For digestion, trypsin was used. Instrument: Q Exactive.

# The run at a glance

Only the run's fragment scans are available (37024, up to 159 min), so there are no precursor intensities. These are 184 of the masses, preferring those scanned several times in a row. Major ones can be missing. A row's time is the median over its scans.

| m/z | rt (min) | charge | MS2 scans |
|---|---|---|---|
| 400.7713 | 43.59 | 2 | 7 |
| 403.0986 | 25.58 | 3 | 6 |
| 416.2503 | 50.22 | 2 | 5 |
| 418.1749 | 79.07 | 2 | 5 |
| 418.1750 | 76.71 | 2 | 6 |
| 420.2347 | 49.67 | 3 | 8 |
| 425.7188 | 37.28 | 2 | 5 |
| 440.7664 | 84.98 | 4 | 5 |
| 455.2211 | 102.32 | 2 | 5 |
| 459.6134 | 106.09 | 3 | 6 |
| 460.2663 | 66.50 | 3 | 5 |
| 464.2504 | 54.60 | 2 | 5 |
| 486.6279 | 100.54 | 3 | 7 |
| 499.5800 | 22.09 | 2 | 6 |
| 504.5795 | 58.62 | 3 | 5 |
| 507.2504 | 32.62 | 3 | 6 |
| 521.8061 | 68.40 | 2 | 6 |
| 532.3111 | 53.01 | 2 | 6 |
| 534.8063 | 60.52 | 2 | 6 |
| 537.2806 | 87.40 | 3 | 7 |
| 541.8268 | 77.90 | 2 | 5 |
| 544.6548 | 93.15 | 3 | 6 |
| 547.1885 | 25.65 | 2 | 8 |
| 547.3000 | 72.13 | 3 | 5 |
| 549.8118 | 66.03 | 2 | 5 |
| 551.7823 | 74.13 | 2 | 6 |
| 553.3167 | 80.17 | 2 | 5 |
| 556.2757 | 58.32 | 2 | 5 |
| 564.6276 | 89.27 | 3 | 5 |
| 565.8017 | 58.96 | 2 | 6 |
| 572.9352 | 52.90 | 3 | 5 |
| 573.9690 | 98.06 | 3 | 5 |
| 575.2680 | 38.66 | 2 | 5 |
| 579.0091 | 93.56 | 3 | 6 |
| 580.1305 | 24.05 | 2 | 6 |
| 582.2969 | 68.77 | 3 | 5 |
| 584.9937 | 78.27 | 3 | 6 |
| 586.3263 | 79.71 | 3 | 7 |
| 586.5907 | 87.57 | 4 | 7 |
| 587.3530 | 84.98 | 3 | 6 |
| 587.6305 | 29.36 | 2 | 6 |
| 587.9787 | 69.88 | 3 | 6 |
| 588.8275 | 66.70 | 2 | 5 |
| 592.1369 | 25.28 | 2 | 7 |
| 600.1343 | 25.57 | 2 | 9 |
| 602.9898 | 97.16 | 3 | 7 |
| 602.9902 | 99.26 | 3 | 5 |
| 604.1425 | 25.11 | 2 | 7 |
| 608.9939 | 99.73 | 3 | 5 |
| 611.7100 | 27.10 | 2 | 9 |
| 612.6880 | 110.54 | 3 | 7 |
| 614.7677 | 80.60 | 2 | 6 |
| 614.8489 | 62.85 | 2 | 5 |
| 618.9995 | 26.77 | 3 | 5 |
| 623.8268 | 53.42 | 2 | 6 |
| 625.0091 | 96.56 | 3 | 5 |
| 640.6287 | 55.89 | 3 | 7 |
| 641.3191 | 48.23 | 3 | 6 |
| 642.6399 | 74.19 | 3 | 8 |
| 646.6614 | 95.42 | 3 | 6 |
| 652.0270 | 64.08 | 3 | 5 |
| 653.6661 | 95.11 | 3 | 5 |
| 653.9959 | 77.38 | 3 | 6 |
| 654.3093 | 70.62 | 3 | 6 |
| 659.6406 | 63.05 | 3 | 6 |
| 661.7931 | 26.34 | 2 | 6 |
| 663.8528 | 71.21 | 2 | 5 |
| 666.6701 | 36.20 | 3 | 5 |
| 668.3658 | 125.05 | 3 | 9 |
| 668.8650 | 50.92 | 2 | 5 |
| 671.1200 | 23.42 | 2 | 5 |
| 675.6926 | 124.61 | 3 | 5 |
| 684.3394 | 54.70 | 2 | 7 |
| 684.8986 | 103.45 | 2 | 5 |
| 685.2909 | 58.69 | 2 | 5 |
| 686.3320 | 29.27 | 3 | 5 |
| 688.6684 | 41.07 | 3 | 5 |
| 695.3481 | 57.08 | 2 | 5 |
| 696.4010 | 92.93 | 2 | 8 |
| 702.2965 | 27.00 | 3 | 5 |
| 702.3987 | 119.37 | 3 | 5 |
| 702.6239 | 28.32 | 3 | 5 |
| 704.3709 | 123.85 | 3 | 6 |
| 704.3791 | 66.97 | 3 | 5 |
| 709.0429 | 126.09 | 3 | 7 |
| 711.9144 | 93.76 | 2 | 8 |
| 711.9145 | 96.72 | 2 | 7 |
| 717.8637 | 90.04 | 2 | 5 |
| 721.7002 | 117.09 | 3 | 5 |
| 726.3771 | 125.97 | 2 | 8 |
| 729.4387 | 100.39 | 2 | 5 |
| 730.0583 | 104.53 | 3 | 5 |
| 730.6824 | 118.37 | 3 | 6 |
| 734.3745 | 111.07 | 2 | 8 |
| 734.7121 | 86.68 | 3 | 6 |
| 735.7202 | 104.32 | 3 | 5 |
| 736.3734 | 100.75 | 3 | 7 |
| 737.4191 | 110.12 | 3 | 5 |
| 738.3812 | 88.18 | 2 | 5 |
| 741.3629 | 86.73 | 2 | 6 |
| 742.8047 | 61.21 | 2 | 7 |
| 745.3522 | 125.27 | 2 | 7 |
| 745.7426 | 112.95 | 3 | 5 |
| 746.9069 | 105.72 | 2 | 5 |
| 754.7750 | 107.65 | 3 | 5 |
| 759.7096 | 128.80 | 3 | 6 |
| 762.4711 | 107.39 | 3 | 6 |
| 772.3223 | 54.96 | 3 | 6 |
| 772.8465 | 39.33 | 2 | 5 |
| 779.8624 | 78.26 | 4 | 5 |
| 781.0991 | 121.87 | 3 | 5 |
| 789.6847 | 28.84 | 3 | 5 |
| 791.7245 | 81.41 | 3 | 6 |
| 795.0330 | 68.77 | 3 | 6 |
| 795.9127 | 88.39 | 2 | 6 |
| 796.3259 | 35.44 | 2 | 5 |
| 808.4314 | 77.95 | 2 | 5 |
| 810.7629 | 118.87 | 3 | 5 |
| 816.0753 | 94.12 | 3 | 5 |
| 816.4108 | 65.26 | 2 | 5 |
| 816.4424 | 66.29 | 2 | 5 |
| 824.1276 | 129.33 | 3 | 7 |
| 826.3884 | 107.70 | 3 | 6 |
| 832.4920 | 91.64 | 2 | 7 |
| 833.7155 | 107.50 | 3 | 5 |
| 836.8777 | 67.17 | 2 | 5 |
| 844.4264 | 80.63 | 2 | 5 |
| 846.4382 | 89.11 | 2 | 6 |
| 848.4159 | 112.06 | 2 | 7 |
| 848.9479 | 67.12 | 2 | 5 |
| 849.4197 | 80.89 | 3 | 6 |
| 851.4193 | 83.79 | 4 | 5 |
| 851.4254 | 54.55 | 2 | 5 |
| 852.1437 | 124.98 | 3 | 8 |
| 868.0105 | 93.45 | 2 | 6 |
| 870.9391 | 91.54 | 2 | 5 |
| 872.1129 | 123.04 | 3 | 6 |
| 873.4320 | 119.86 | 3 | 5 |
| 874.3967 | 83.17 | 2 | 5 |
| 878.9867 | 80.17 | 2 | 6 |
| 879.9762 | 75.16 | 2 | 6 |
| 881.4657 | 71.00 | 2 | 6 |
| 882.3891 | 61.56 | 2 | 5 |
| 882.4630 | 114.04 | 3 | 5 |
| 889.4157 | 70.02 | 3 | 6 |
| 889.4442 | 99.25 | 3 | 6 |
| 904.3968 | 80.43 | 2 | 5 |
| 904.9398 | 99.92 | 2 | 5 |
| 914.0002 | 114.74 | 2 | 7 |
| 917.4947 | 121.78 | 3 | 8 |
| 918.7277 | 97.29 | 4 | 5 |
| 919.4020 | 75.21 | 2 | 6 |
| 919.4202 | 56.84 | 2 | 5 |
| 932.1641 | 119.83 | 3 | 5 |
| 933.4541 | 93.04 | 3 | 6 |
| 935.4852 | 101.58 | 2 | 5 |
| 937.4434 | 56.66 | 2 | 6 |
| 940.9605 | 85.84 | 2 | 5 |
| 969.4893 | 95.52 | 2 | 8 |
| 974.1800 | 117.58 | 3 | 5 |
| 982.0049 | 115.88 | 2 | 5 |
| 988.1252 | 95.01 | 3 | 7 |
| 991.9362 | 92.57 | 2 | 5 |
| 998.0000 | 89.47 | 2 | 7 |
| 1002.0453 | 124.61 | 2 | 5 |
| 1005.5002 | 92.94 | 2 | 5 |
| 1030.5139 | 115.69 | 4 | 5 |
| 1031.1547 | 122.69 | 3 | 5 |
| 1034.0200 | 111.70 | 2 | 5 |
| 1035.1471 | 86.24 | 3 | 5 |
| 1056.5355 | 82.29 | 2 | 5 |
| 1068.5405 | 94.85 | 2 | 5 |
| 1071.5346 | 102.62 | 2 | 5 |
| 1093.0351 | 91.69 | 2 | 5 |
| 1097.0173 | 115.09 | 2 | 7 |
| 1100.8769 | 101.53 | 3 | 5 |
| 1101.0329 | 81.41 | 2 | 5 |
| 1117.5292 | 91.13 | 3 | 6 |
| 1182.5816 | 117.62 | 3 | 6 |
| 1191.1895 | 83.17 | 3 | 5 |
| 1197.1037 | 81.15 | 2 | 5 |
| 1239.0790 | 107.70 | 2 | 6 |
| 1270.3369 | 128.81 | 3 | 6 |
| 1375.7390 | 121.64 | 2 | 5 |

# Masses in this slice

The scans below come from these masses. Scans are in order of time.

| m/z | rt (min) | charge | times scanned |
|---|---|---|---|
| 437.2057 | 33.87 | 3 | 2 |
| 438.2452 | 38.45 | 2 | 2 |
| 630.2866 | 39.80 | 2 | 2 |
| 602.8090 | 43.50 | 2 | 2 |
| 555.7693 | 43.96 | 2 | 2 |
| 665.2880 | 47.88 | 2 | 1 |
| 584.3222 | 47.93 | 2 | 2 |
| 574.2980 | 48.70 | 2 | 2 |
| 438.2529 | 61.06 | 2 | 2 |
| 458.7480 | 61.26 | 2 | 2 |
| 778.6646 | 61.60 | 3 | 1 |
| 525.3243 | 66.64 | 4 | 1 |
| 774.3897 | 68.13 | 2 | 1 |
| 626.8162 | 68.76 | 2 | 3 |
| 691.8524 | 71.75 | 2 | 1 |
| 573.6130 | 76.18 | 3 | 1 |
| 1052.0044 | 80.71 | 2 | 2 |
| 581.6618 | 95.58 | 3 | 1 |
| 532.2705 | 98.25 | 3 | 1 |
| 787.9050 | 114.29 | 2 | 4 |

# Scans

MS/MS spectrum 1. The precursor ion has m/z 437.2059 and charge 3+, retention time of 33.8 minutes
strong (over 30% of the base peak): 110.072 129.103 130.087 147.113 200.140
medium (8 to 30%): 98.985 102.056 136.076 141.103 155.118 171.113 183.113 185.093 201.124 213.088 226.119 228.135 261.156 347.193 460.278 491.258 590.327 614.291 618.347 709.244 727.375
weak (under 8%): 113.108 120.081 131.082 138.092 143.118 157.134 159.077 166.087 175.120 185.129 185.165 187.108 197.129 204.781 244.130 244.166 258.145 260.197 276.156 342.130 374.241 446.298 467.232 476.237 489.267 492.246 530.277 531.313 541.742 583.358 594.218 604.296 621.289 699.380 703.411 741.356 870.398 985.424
Fragment assignments:
- 102.056: immonium E
- 110.072: immonium H
- 129.103: y1-H2O+
- 130.087: y1-NH3+
- 131.082: y2++
- 147.113: y1+
- 200.140: a2+
- 228.135: b2+
- 244.130: y2-NH3+
- 261.156: y2+
- 342.130: internal PDE
- 374.241: y3+
- 489.267: y4+
- 541.742: y9++
- 594.218: internal PDEHD
- 604.296: y5+
- 709.244: internal PDEHDD
- 741.356: y6+
- 870.398: y7+
- 985.424: y8+
Peptide candidates: {"NLPDEHDDLNK": 0.99}

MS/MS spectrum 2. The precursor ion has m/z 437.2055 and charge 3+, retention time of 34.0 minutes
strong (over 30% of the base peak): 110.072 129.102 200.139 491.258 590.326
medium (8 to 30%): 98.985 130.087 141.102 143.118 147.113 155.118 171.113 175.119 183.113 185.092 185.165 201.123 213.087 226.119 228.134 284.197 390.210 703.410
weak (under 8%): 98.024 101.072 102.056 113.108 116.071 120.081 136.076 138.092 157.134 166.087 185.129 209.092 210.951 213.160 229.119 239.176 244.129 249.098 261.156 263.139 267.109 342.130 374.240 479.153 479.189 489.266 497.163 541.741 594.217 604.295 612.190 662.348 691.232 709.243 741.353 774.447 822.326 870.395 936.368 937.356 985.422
Same precursor as scan 1 and at about the same time. Shared peaks include that scan's y2+, y3+, y4+, y5+, y6+, y7+, y8+ and y9++.
Fragment assignments:
- 102.056: immonium E
- 110.072: immonium H
- 129.102: y1-H2O+
- 130.087: y1-NH3+
- 147.113: y1+
- 200.139: a2+
- 228.134: b2+
- 244.129: y2-NH3+
- 261.156: y2+
- 342.130: internal PDE
- 374.240: y3+
- 479.189: internal PDEH
- 489.266: y4+
- 497.163: internal DEHD
- 541.741: y9++
- 594.217: internal PDEHD
- 604.295: y5+
- 709.243: internal PDEHDD
- 741.353: y6+
- 870.395: y7+
- 936.368: b8+
- 985.422: y8+
Peptide candidates: {"NLPDEHDDLNK": 0.99}

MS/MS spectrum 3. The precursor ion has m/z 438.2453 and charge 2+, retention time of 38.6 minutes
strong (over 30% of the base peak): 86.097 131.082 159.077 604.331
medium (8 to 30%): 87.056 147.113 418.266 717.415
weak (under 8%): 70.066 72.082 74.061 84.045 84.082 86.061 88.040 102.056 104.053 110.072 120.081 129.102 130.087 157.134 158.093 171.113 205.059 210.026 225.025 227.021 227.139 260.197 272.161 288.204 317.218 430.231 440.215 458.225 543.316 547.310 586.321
Fragment assignments:
- 74.061: immonium T
- 84.045: immonium E-H2O
- 84.082: immonium K-NH3
- 86.097: immonium L/I
- 102.056: immonium E
- 129.102: y1-H2O+
- 130.087: y1-NH3+
- 131.082: a2+
- 147.113: y1+
- 159.077: b2+
- 171.113: internal LG
- 260.197: y2+
- 272.161: b3+
- 317.218: y3+
- 418.266: y4+
- 430.231: a5+
- 440.215: b5-H2O+
- 458.225: b5+
- 547.310: y5+
- 586.321: y6-H2O+
- 604.331: y6+
- 717.415: y7+
Peptide candidates: {"SALGETGLK": 0.99}

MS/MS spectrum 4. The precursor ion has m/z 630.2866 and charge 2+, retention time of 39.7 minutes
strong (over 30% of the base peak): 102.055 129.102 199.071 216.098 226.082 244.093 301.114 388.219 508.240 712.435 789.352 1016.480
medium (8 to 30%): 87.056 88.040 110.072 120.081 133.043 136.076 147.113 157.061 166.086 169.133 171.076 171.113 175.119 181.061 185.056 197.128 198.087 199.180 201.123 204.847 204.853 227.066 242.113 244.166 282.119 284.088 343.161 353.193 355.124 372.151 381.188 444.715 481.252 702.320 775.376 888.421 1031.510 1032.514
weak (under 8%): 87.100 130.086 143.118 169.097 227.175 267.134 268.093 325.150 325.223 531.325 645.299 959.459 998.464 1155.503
Fragment assignments:
- 87.056: a1+
- 102.055: immonium E
- 110.072: immonium H
- 120.081: immonium F
- 143.118: internal AV-CO
- 166.086: y1+
- 171.113: internal AV
- 216.098: a2+
- 226.082: b2-H2O+
- 227.066: b2-NH3+
- 242.113: internal PGS
- 244.093: b2+
- 267.134: y2+
- 282.119: internal SGH
- 284.088: b3-NH3+
- 301.114: b3+
- 343.161: internal PGST
- 355.124: b4-NH3+
- 372.151: b4+
- 381.188: internal VSGH
- 444.715: y9++
- 508.240: y5+
- 645.299: y6+
- 702.320: y7+
- 789.352: y8+
- 888.421: y9+
- 959.459: y10+
- 998.464: y11-H2O+
- 1016.480: y11+
Peptide candidates: {"NEGAVSGHPGSTF": 0.99}

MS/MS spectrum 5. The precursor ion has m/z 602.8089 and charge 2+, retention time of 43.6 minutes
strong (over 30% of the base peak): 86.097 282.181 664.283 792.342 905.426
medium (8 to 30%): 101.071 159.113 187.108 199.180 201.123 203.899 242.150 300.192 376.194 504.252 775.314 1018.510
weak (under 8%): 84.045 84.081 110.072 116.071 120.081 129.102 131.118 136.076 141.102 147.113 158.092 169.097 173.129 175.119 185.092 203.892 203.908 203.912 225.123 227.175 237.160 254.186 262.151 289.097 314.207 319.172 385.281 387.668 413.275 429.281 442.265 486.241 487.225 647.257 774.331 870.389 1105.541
Fragment assignments:
- 84.045: immonium Q-NH3
- 86.097: immonium L/I
- 101.071: immonium Q
- 158.092: y1-NH3+
- 159.113: a2+
- 169.097: b2-H2O+
- 173.129: internal SL-CO
- 175.119: y1+
- 187.108: b2+
- 199.180: internal LL-CO
- 201.123: internal SL
- 227.175: internal LL
- 242.150: internal LQ
- 262.151: y2+
- 282.181: b3-H2O+
- 289.097: internal QC[Carbamidomethyl]
- 300.192: b3+
- 314.207: internal SLL
- 319.172: y3+
- 376.194: y4+
- 385.281: a4+
- 387.668: y7-H2O++
- 413.275: b4+
- 442.265: internal SLLQ
- 486.241: y5-H2O+
- 487.225: y5-NH3+
- 504.252: y5+
- 647.257: y6-NH3+
- 664.283: y6+
- 774.331: y7-H2O+
- 775.314: y7-NH3+
- 792.342: y7+
- 905.426: y8+
- 1018.510: y9+
- 1105.541: y10+
Peptide candidates: {"VSLLQC[Carbamidomethyl]QGGSR": 0.99}

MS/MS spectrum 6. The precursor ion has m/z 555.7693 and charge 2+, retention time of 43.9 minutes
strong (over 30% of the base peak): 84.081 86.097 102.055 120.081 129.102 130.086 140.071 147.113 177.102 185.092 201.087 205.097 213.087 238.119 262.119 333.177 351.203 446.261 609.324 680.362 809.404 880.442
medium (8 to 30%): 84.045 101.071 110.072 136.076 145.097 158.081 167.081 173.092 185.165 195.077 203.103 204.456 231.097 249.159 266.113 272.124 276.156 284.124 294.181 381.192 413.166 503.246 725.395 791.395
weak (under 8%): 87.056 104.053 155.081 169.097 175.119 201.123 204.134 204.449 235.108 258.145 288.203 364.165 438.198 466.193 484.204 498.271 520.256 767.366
Fragment assignments:
- 84.045: immonium E-H2O
- 84.081: immonium K-NH3
- 86.097: immonium L/I
- 102.055: a1+
- 129.102: y1-H2O+
- 130.086: y1-NH3+
- 136.076: immonium Y
- 145.097: internal TA-CO
- 147.113: y1+
- 155.081: internal TA-H2O
- 173.092: internal TA
- 201.087: internal AE
- 203.103: a2+
- 213.087: b2-H2O+
- 231.097: b2+
- 235.108: internal AY
- 258.145: y2-H2O+
- 272.124: internal AEA
- 276.156: y2+
- 284.124: b3-H2O+
- 333.177: y3+
- 413.166: b4-H2O+
- 446.261: y4+
- 484.204: b5-H2O+
- 609.324: y5+
- 680.362: y6+
- 791.395: y7-H2O+
- 809.404: y7+
- 880.442: y8+
Peptide candidates: {"ETAEAYLGEK": 0.99}

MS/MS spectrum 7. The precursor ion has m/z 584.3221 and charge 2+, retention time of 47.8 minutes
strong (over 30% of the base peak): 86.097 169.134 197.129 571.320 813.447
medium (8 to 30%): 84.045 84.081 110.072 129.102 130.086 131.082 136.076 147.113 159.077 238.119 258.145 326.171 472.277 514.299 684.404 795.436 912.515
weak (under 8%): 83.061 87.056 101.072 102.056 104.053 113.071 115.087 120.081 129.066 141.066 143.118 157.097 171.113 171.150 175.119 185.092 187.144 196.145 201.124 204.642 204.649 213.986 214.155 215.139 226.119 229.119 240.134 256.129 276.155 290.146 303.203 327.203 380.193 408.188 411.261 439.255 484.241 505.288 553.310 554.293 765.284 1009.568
Fragment assignments:
- 84.045: immonium E-H2O
- 84.081: immonium K-NH3
- 86.097: immonium L/I
- 87.056: immonium N
- 102.056: immonium E
- 129.102: y1-H2O+
- 130.086: y1-NH3+
- 131.082: a2+
- 141.066: b2-H2O+
- 143.118: internal LG-CO
- 147.113: y1+
- 157.097: internal GV
- 159.077: b2+
- 169.134: internal PV-CO
- 171.113: internal LG
- 185.092: internal SP
- 197.129: internal PV
- 201.124: internal VE-CO
- 229.119: internal VE
- 238.119: b3-H2O+
- 256.129: b3+
- 303.203: y3+
- 326.171: internal PVE
- 439.255: internal PVEL
- 484.241: b5+
- 505.288: y10++
- 514.299: y5+
- 554.293: y6-NH3+
- 571.320: y6+
- 684.404: y7+
- 795.436: y8-H2O+
- 813.447: y8+
- 912.515: y9+
- 1009.568: y10+
Peptide candidates: {"ASPVELGPNGVK": 0.99}

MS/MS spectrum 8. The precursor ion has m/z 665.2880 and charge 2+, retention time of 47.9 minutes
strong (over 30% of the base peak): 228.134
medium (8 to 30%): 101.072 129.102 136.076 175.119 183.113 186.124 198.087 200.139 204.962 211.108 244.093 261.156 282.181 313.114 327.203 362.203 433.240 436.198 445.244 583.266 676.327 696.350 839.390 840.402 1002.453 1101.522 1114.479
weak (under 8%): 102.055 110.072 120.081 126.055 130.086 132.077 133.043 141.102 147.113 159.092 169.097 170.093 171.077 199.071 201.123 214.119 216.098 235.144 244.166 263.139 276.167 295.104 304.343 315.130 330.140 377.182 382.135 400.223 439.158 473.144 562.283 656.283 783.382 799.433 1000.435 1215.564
Fragment assignments:
- 101.072: a1+
- 120.081: immonium F
- 133.043: immonium C(cam)
- 175.119: y1+
- 198.087: b2-H2O+
- 199.071: b2-NH3+
- 216.098: b2+
- 276.167: y2+
- 313.114: b3-NH3+
- 330.140: b3+
- 436.198: y3+
- 473.144: b4-NH3+
- 583.266: y4+
- 656.283: precursor-H2O++
- 696.350: y5+
- 783.382: y6+
- 840.402: y7+
- 1000.435: y8+
- 1114.479: y9+
Peptide candidates: {"QSNC[Carbamidomethyl]GSLFC[Carbamidomethyl]TR": 0.99}
Likely interfering peptide: INVYYNEATGGK, 2+, precursor 664.83. Ions: y1+ 147.113, b2+ 228.134, y3+ 261.156, b3+ 327.203, y4+ 362.203, y5+ 433.240, y6+ 562.283, y7+ 676.327, y8+ 839.390, y9+ 1002.453, y10+ 1101.522, y11+ 1215.564

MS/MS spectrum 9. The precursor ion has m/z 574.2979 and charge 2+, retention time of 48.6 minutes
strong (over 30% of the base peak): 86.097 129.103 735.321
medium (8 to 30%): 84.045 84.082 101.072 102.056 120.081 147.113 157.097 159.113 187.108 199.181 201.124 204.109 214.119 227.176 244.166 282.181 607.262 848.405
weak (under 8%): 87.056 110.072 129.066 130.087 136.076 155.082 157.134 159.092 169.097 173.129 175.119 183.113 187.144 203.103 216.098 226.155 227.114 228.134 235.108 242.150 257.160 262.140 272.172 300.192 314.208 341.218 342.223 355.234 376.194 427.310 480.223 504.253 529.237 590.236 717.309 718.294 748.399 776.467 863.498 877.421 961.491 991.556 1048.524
Compared with scan 5, the neutral mass is about 57.02 Da lighter. Recurring here: that scan's b2+, b3+, y1+, y4+ and y5+. Moved by the same mass: that scan's y6+ to 607.262, y7+ to 735.321, y8+ to 848.405, y9+ to 961.491, y10+ to 1048.524.
Fragment assignments:
- 84.045: immonium Q-NH3
- 86.097: immonium L/I
- 101.072: immonium Q
- 159.113: a2+
- 169.097: b2-H2O+
- 173.129: internal SL-CO
- 175.119: y1+
- 183.113: internal SL-H2O
- 187.108: b2+
- 199.181: internal LL-CO
- 201.124: internal SL
- 227.176: internal LL
- 242.150: internal LQ
- 282.181: b3-H2O+
- 300.192: b3+
- 314.208: internal SLL
- 355.234: internal LLQ
- 376.194: y4+
- 504.253: y5+
- 590.236: y6-NH3+
- 607.262: y6+
- 717.309: y7-H2O+
- 718.294: y7-NH3+
- 735.321: y7+
- 848.405: y8+
- 961.491: y9+
- 1048.524: y10+
Peptide candidates: {"VSLLQCQGGSR": 0.99}

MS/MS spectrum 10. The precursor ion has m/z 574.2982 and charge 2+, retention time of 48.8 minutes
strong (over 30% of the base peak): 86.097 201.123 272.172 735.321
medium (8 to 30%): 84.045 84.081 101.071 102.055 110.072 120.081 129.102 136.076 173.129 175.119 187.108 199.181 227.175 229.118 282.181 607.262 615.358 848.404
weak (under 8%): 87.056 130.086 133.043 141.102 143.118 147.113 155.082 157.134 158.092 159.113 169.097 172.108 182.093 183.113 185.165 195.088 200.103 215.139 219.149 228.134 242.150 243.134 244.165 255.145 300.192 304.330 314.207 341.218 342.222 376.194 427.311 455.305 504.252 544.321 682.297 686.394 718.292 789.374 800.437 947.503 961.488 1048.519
Same precursor as scan 9 and at about the same time. The peaks in common include that scan's y1+, y4+, y5+, y6+, y7+, y8+, y9+ and y10+.
Fragment assignments:
- 84.045: immonium Q-NH3
- 86.097: immonium L/I
- 101.071: immonium Q
- 158.092: y1-NH3+
- 159.113: a2+
- 169.097: b2-H2O+
- 173.129: internal SL-CO
- 175.119: y1+
- 183.113: internal SL-H2O
- 187.108: b2+
- 199.181: internal LL-CO
- 201.123: internal SL
- 227.175: internal LL
- 242.150: internal LQ
- 282.181: b3-H2O+
- 300.192: b3+
- 314.207: internal SLL
- 376.194: y4+
- 504.252: y5+
- 607.262: y6+
- 718.292: y7-NH3+
- 735.321: y7+
- 848.404: y8+
- 961.488: y9+
- 1048.519: y10+
Peptide candidates: {"VSLLQCQGGSR": 0.99}

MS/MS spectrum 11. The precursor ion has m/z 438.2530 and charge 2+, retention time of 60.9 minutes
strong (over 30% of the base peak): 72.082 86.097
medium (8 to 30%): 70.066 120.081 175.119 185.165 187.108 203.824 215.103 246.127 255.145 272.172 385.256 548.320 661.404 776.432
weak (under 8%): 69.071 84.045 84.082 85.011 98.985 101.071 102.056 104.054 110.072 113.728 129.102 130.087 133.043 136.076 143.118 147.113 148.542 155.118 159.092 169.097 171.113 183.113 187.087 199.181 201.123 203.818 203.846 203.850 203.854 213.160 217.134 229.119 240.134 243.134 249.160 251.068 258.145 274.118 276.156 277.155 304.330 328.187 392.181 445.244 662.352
Fragment assignments:
- 70.066: immonium P
- 72.082: immonium V
- 86.097: immonium L/I
- 136.076: immonium Y
- 175.119: y1+
- 187.108: a2+
- 201.123: internal DL-CO
- 215.103: b2+
- 229.119: internal DL
- 249.160: internal LY-CO
- 255.145: y2-NH3+
- 272.172: y2+
- 277.155: internal LY
- 328.187: b3+
- 385.256: y3+
- 392.181: internal DLY
- 548.320: y4+
- 661.404: y5+
- 776.432: y6+
Peptide candidates: {"VDLYIPR": 0.99}

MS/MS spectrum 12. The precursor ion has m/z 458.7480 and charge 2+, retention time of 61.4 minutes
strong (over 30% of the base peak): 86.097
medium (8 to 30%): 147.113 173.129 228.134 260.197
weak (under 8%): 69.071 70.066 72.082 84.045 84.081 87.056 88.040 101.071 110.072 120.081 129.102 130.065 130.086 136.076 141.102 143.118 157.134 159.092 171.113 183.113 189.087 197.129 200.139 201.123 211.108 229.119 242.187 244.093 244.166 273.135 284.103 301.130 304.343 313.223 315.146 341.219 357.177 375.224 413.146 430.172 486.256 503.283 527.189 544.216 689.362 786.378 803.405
Fragment assignments:
- 84.045: immonium Q-NH3
- 84.081: immonium K-NH3
- 86.097: immonium L/I
- 87.056: immonium N
- 88.040: immonium D
- 101.071: immonium Q
- 129.102: y1-H2O+
- 130.086: y1-NH3+
- 147.113: y1+
- 159.092: immonium W
- 200.139: a2+
- 201.123: internal DL-CO
- 211.108: b2-NH3+
- 228.134: b2+
- 229.119: internal DL
- 242.187: y2-H2O+
- 244.093: internal QD
- 260.197: y2+
- 273.135: internal NW-CO
- 301.130: internal NW
- 315.146: internal WQ
- 357.177: internal QDL
- 375.224: y3+
- 430.172: internal WQD
- 486.256: y4-NH3+
- 503.283: y4+
- 544.216: internal NWQD
- 689.362: y5+
- 786.378: y6-NH3+
- 803.405: y6+
Peptide candidates: {"INWQDLK": 0.99}

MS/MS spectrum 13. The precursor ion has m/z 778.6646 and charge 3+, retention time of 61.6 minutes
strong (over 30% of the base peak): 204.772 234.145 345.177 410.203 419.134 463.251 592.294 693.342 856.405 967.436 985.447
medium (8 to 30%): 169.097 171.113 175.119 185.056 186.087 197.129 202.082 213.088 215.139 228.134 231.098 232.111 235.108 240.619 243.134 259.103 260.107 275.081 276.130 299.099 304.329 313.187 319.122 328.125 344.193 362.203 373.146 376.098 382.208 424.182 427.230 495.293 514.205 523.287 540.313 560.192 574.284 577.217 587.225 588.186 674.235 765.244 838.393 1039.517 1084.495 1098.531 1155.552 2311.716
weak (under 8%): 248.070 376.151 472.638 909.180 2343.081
Fragment assignments:
- 171.113: internal GL
- 202.082: internal SN
- 213.088: internal TE-H2O
- 215.139: internal LE-CO
- 231.098: internal TE
- 232.111: internal C[Carbamidomethyl]V-CO
- 234.145: y2+
- 243.134: internal LE
- 259.103: b3+
- 260.107: internal C[Carbamidomethyl]V
- 275.081: internal NC[Carbamidomethyl]
- 344.193: y3-H2O+
- 345.177: y3-NH3+
- 362.203: y3+
- 373.146: internal SNNG
- 419.134: b4+
- 463.251: y4+
- 574.284: y5-H2O+
- 588.186: b5-NH3+
- 592.294: y5+
- 693.342: y6+
- 765.244: b6+
- 838.393: y7-H2O+
- 856.405: y7+
- 967.436: y8-H2O+
- 985.447: y8+
- 1098.531: y9+
- 1155.552: y10+
Peptide candidates: {"SGNC[Carbamidomethyl]WC[Carbamidomethyl]VSNNGLEYTETQSK": 0.98}

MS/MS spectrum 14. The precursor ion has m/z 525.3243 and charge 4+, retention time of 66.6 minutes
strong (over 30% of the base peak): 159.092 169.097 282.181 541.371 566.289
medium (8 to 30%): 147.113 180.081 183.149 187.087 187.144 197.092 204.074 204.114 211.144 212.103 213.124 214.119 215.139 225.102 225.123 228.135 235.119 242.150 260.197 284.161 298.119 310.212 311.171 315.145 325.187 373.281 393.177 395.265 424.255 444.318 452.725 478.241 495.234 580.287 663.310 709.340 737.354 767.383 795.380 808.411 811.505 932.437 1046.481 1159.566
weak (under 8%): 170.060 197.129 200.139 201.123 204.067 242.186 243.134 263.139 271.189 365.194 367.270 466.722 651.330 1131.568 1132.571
Fragment assignments:
- 147.113: y1+
- 187.144: y3++
- 197.092: b2-NH3+
- 214.119: b2+
- 242.186: y2-H2O+
- 260.197: y2+
- 271.189: y5++
- 311.171: b3+
- 373.281: y3+
- 424.255: b4+
- 444.318: y4+
- 541.371: y5+
Peptide candidates: {"VNPLVKPRPPSATSIPAILK": 0.90}

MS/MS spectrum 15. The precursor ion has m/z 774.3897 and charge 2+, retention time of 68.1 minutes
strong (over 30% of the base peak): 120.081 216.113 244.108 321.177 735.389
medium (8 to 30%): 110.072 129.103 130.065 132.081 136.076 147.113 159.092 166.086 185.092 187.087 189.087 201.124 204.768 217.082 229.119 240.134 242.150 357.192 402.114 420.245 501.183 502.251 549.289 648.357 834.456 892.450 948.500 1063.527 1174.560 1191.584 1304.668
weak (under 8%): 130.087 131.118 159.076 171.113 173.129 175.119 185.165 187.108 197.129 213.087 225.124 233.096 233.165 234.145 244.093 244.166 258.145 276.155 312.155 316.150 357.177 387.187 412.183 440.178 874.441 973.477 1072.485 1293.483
Fragment assignments:
- 129.103: y1-H2O+
- 130.087: y1-NH3+
- 147.113: y1+
- 159.092: immonium W
- 187.108: internal VS
- 201.124: internal VE-CO
- 216.113: a2+
- 229.119: internal VE
- 234.145: y2+
- 242.150: internal LQ
- 244.093: internal QD
- 244.108: b2+
- 316.150: internal SVE
- 321.177: y3+
- 357.177: internal LQD
- 357.192: b3+
- 420.245: y4+
- 549.289: y5+
- 648.357: y6+
- 735.389: y7+
- 834.456: y8+
- 948.500: y9+
- 1063.527: y10+
- 1174.560: y11-NH3+
- 1191.584: y11+
- 1304.668: y12+
Peptide candidates: {"GWLQDNVSVEVSSK": 0.99}

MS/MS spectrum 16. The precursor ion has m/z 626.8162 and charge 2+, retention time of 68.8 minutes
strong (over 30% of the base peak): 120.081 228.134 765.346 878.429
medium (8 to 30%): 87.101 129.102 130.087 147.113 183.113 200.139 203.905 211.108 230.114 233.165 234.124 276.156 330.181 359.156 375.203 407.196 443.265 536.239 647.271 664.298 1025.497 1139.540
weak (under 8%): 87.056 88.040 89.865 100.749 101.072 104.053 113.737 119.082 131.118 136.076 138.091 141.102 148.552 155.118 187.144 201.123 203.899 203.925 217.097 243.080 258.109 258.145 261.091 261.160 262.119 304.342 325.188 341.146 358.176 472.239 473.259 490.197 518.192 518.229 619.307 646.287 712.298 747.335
Fragment assignments:
- 87.056: immonium N
- 101.072: immonium Q
- 104.053: immonium M
- 120.081: immonium F
- 129.102: y1-H2O+
- 130.087: y1-NH3+
- 147.113: y1+
- 200.139: a2+
- 211.108: b2-NH3+
- 228.134: b2+
- 230.114: internal TQ
- 233.165: internal FL-CO
- 234.124: internal NF-CO
- 243.080: internal EM-H2O
- 258.109: internal QE
- 258.145: y2-H2O+
- 261.091: internal EM
- 261.160: internal FL
- 262.119: internal NF
- 276.156: y2+
- 341.146: internal TQE-H2O
- 358.176: b3-NH3+
- 359.156: internal TQE
- 375.203: b3+
- 407.196: y3+
- 472.239: internal LTQE
- 490.197: internal TQEM
- 518.192: internal QEME
- 518.229: y4-H2O+
- 536.239: y4+
- 646.287: y5-H2O+
- 647.271: y5-NH3+
- 664.298: y5+
- 747.335: y6-H2O+
- 765.346: y6+
- 878.429: y7+
- 1025.497: y8+
- 1139.540: y9+
Peptide candidates: {"INFLTQEMEK": 0.99}

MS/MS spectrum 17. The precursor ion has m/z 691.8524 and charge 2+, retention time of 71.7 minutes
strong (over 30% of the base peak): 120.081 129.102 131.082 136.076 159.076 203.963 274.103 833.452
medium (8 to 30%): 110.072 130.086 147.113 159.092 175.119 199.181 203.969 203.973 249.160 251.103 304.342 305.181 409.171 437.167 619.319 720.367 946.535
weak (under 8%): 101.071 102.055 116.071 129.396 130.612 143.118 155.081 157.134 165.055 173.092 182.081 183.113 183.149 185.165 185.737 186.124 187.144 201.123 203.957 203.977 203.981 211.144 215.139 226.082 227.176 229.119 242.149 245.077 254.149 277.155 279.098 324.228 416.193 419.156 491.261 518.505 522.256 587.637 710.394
Fragment assignments:
- 129.102: y1-H2O+
- 130.086: y1-NH3+
- 131.082: a2+
- 136.076: immonium Y
- 147.113: y1+
- 159.076: b2+
- 159.092: immonium W
- 187.144: internal IT-CO
- 199.181: internal II-CO
- 201.123: y2-NH3+
- 215.139: internal IT
- 227.176: internal II
- 249.160: internal YI-CO
- 251.103: internal DY-CO
- 274.103: b3+
- 277.155: internal YI
- 279.098: internal DY
- 305.181: y3+
- 409.171: a4+
- 416.193: internal TGAW
- 419.156: b4-H2O+
- 437.167: b4+
- 491.261: y4+
- 619.319: y6+
- 720.367: y7+
- 833.452: y8+
- 946.535: y9+
Peptide candidates: {"SADYIITGAWSAK": 0.99}

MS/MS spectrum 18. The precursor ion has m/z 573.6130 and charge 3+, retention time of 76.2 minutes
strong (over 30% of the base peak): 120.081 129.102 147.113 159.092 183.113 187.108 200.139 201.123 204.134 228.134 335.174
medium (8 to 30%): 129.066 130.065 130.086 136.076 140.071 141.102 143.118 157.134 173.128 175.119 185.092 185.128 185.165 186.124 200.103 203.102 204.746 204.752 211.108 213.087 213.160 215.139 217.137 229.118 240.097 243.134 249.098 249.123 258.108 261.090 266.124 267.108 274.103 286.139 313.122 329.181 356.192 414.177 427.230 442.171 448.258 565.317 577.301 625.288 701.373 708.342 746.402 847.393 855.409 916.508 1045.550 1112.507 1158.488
Fragment assignments:
- 120.081: immonium F
- 129.102: y1-H2O+
- 130.086: y1-NH3+
- 147.113: y1+
- 186.124: y2-H2O+
- 187.108: y2-NH3+
- 200.139: a2+
- 204.134: y2+
- 211.108: b2-NH3+
- 228.134: b2+
- 335.174: y3+
- 448.258: y4+
- 577.301: y5+
- 625.288: y10++
- 708.342: y6+
- 847.393: b7-NH3+
- 855.409: y7+
- 1112.507: y9+
Peptide candidates: {"LNLEHQEFMEIMGK": 0.99}

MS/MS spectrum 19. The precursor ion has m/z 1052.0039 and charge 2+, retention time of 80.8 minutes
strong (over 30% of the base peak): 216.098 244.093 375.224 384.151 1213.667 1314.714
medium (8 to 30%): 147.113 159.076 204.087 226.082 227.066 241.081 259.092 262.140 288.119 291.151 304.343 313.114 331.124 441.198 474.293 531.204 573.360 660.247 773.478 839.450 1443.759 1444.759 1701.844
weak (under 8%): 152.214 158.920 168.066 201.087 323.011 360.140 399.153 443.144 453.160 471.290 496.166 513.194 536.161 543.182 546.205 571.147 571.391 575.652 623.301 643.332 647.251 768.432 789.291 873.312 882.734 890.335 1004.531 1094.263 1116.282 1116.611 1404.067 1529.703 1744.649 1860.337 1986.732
Fragment assignments:
- 147.113: y1+
- 159.076: internal SA
- 201.087: internal AE
- 216.098: a2+
- 226.082: b2-H2O+
- 227.066: b2-NH3+
- 241.081: internal EE-H2O
- 244.093: b2+
- 259.092: internal EE
- 262.140: y2+
- 288.119: internal ESA
- 313.114: b3-H2O+
- 331.124: b3+
- 360.140: internal EET
- 375.224: y3+
- 384.151: b4-H2O+
- 441.198: internal PLDD
- 474.293: y4+
- 513.194: b5-H2O+
- 531.204: b5+
- 573.360: y5+
- 660.247: b6+
- 773.478: y7+
- 789.291: b7+
- 873.312: b8-NH3+
- 890.335: b8+
- 1116.611: y10+
- 1213.667: y11+
- 1314.714: y12+
- 1443.759: y13+
- 1444.759: y13+ iso1
- 1701.844: y15+
Peptide candidates: {"NESAEEETPLDDSLVVLDK": 0.99}

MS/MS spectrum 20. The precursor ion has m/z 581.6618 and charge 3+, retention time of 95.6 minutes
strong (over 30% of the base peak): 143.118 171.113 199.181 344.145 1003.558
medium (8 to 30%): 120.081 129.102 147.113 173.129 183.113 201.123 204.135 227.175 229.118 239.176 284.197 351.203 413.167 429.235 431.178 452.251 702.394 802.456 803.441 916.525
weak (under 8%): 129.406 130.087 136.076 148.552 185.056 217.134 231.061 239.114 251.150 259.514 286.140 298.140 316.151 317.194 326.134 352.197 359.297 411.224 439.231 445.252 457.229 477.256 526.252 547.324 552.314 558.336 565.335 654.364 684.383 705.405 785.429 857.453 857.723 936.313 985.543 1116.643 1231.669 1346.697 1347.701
Fragment assignments:
- 120.081: immonium F
- 129.102: y1-H2O+
- 130.087: y1-NH3+
- 143.118: a2+
- 147.113: y1+
- 171.113: b2+
- 173.129: internal IS-CO
- 183.113: internal IS-H2O
- 199.181: internal LI-CO
- 201.123: internal IS
- 204.135: y2+
- 227.175: internal LI
- 229.118: internal LD
- 231.061: internal DD
- 239.114: internal TH
- 251.150: internal HL
- 284.197: b3+
- 298.140: internal DIS-H2O
- 316.151: internal DIS
- 344.145: internal LDD
- 351.203: y3+
- 352.197: internal LTH
- 429.235: internal DISL
- 431.178: internal DDIS
- 439.231: internal SLTH
- 452.251: y4+
- 457.229: internal ILDD
- 547.324: y5-H2O+
- 565.335: y5+
- 684.383: y6-H2O+
- 702.394: y6+
- 785.429: y7-H2O+
- 803.441: y7+
- 916.525: y8+
- 985.543: y9-H2O+
- 1003.558: y9+
- 1116.643: y10+
- 1231.669: y11+
- 1346.697: y12+
- 1347.701: y12+ iso1
Peptide candidates: {"GLILDDISLTHLTFGK": 0.99}

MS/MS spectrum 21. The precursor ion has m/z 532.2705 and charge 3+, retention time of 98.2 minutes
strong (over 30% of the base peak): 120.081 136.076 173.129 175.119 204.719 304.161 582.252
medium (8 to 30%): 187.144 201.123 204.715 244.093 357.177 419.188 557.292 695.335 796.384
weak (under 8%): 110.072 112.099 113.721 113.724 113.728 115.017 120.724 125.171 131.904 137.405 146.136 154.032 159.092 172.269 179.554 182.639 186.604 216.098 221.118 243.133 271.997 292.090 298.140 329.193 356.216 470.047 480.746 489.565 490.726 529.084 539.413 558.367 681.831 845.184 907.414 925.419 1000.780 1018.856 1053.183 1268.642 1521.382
Fragment assignments:
- 136.076: immonium Y
- 173.129: a2+
- 175.119: y1+
- 201.123: b2+
- 216.098: internal NE-CO
- 243.133: internal EI
- 244.093: internal NE
- 304.161: y2+
- 357.177: internal INE
- 419.188: y3+
- 557.292: b5+
- 582.252: y4+
- 695.335: y5+
- 796.384: y6+
- 907.414: y7-H2O+
- 925.419: y7+
Peptide candidates: {"SLINEIETIYDER": 0.99}

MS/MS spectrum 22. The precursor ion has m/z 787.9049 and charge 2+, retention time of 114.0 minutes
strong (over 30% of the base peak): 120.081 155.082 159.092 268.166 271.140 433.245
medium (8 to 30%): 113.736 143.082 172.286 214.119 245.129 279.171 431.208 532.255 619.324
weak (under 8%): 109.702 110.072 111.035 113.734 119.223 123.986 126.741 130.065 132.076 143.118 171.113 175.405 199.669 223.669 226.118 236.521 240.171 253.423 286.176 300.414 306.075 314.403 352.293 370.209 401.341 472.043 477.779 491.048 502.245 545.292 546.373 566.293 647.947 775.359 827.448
Fragment assignments:
- 120.081: immonium F
- 143.082: b2+
- 159.092: immonium W
- 268.166: internal PGL
- 271.140: b3+
- 279.171: y2+
- 370.209: b4+
- 431.208: internal PFW
- 433.245: y4+
- 566.293: b6-NH3+
- 619.324: y5+
Peptide candidates: {"AAQVNVEPFWPGLF": 0.80}

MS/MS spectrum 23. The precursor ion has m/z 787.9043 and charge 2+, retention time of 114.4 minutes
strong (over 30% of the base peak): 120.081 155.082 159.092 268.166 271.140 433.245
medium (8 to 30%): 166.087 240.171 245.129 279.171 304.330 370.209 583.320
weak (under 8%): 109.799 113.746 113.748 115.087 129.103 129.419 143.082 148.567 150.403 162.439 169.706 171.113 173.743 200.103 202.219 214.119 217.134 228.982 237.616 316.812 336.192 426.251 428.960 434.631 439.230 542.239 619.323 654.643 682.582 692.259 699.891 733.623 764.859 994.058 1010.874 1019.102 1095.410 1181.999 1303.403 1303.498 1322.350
Fragment assignments:
- 115.087: a2+
- 120.081: immonium F
- 143.082: b2+
- 155.082: internal PG
- 159.092: immonium W
- 166.087: y1+
- 171.113: internal GL
- 200.103: internal AQ
- 214.119: internal VN
- 217.134: internal PF-CO
- 245.129: internal PF
- 268.166: internal PGL
- 271.140: b3+
- 279.171: y2+
- 336.192: y3+
- 370.209: b4+
- 433.245: y4+
- 583.320: b6+
- 619.323: y5+
Peptide candidates: {"AAQVNVEPFWPGLF": 0.99}

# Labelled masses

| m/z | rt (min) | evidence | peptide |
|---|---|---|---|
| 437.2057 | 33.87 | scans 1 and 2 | NLPDEHDDLNK |
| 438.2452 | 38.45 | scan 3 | SALGETGLK |
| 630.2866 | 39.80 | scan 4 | NEGAVSGHPGSTF |
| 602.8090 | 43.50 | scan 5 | VSLLQC[Carbamidomethyl]QGGSR |
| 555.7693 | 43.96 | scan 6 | ETAEAYLGEK |
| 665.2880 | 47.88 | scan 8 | QSNC[Carbamidomethyl]GSLFC[Carbamidomethyl]TR |
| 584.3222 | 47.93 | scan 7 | ASPVELGPNGVK |
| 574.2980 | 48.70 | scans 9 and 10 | VSLLQCQGGSR |
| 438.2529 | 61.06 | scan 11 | VDLYIPR |
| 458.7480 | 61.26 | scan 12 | INWQDLK |
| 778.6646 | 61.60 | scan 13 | SGNC[Carbamidomethyl]WC[Carbamidomethyl]VSNNGLEYTETQSK |
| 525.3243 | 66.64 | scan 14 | VNPLVKPRPPSATSIPAILK |
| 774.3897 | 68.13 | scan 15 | GWLQDNVSVEVSSK |
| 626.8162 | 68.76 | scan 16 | INFLTQEMEK |
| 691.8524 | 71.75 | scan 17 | SADYIITGAWSAK |
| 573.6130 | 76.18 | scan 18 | LNLEHQEFMEIMGK |
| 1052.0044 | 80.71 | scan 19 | NESAEEETPLDDSLVVLDK |
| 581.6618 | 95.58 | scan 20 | GLILDDISLTHLTFGK |
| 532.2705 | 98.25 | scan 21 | SLINEIETIYDER |
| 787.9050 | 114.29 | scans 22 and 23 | AAQVNVEPFWPGLF |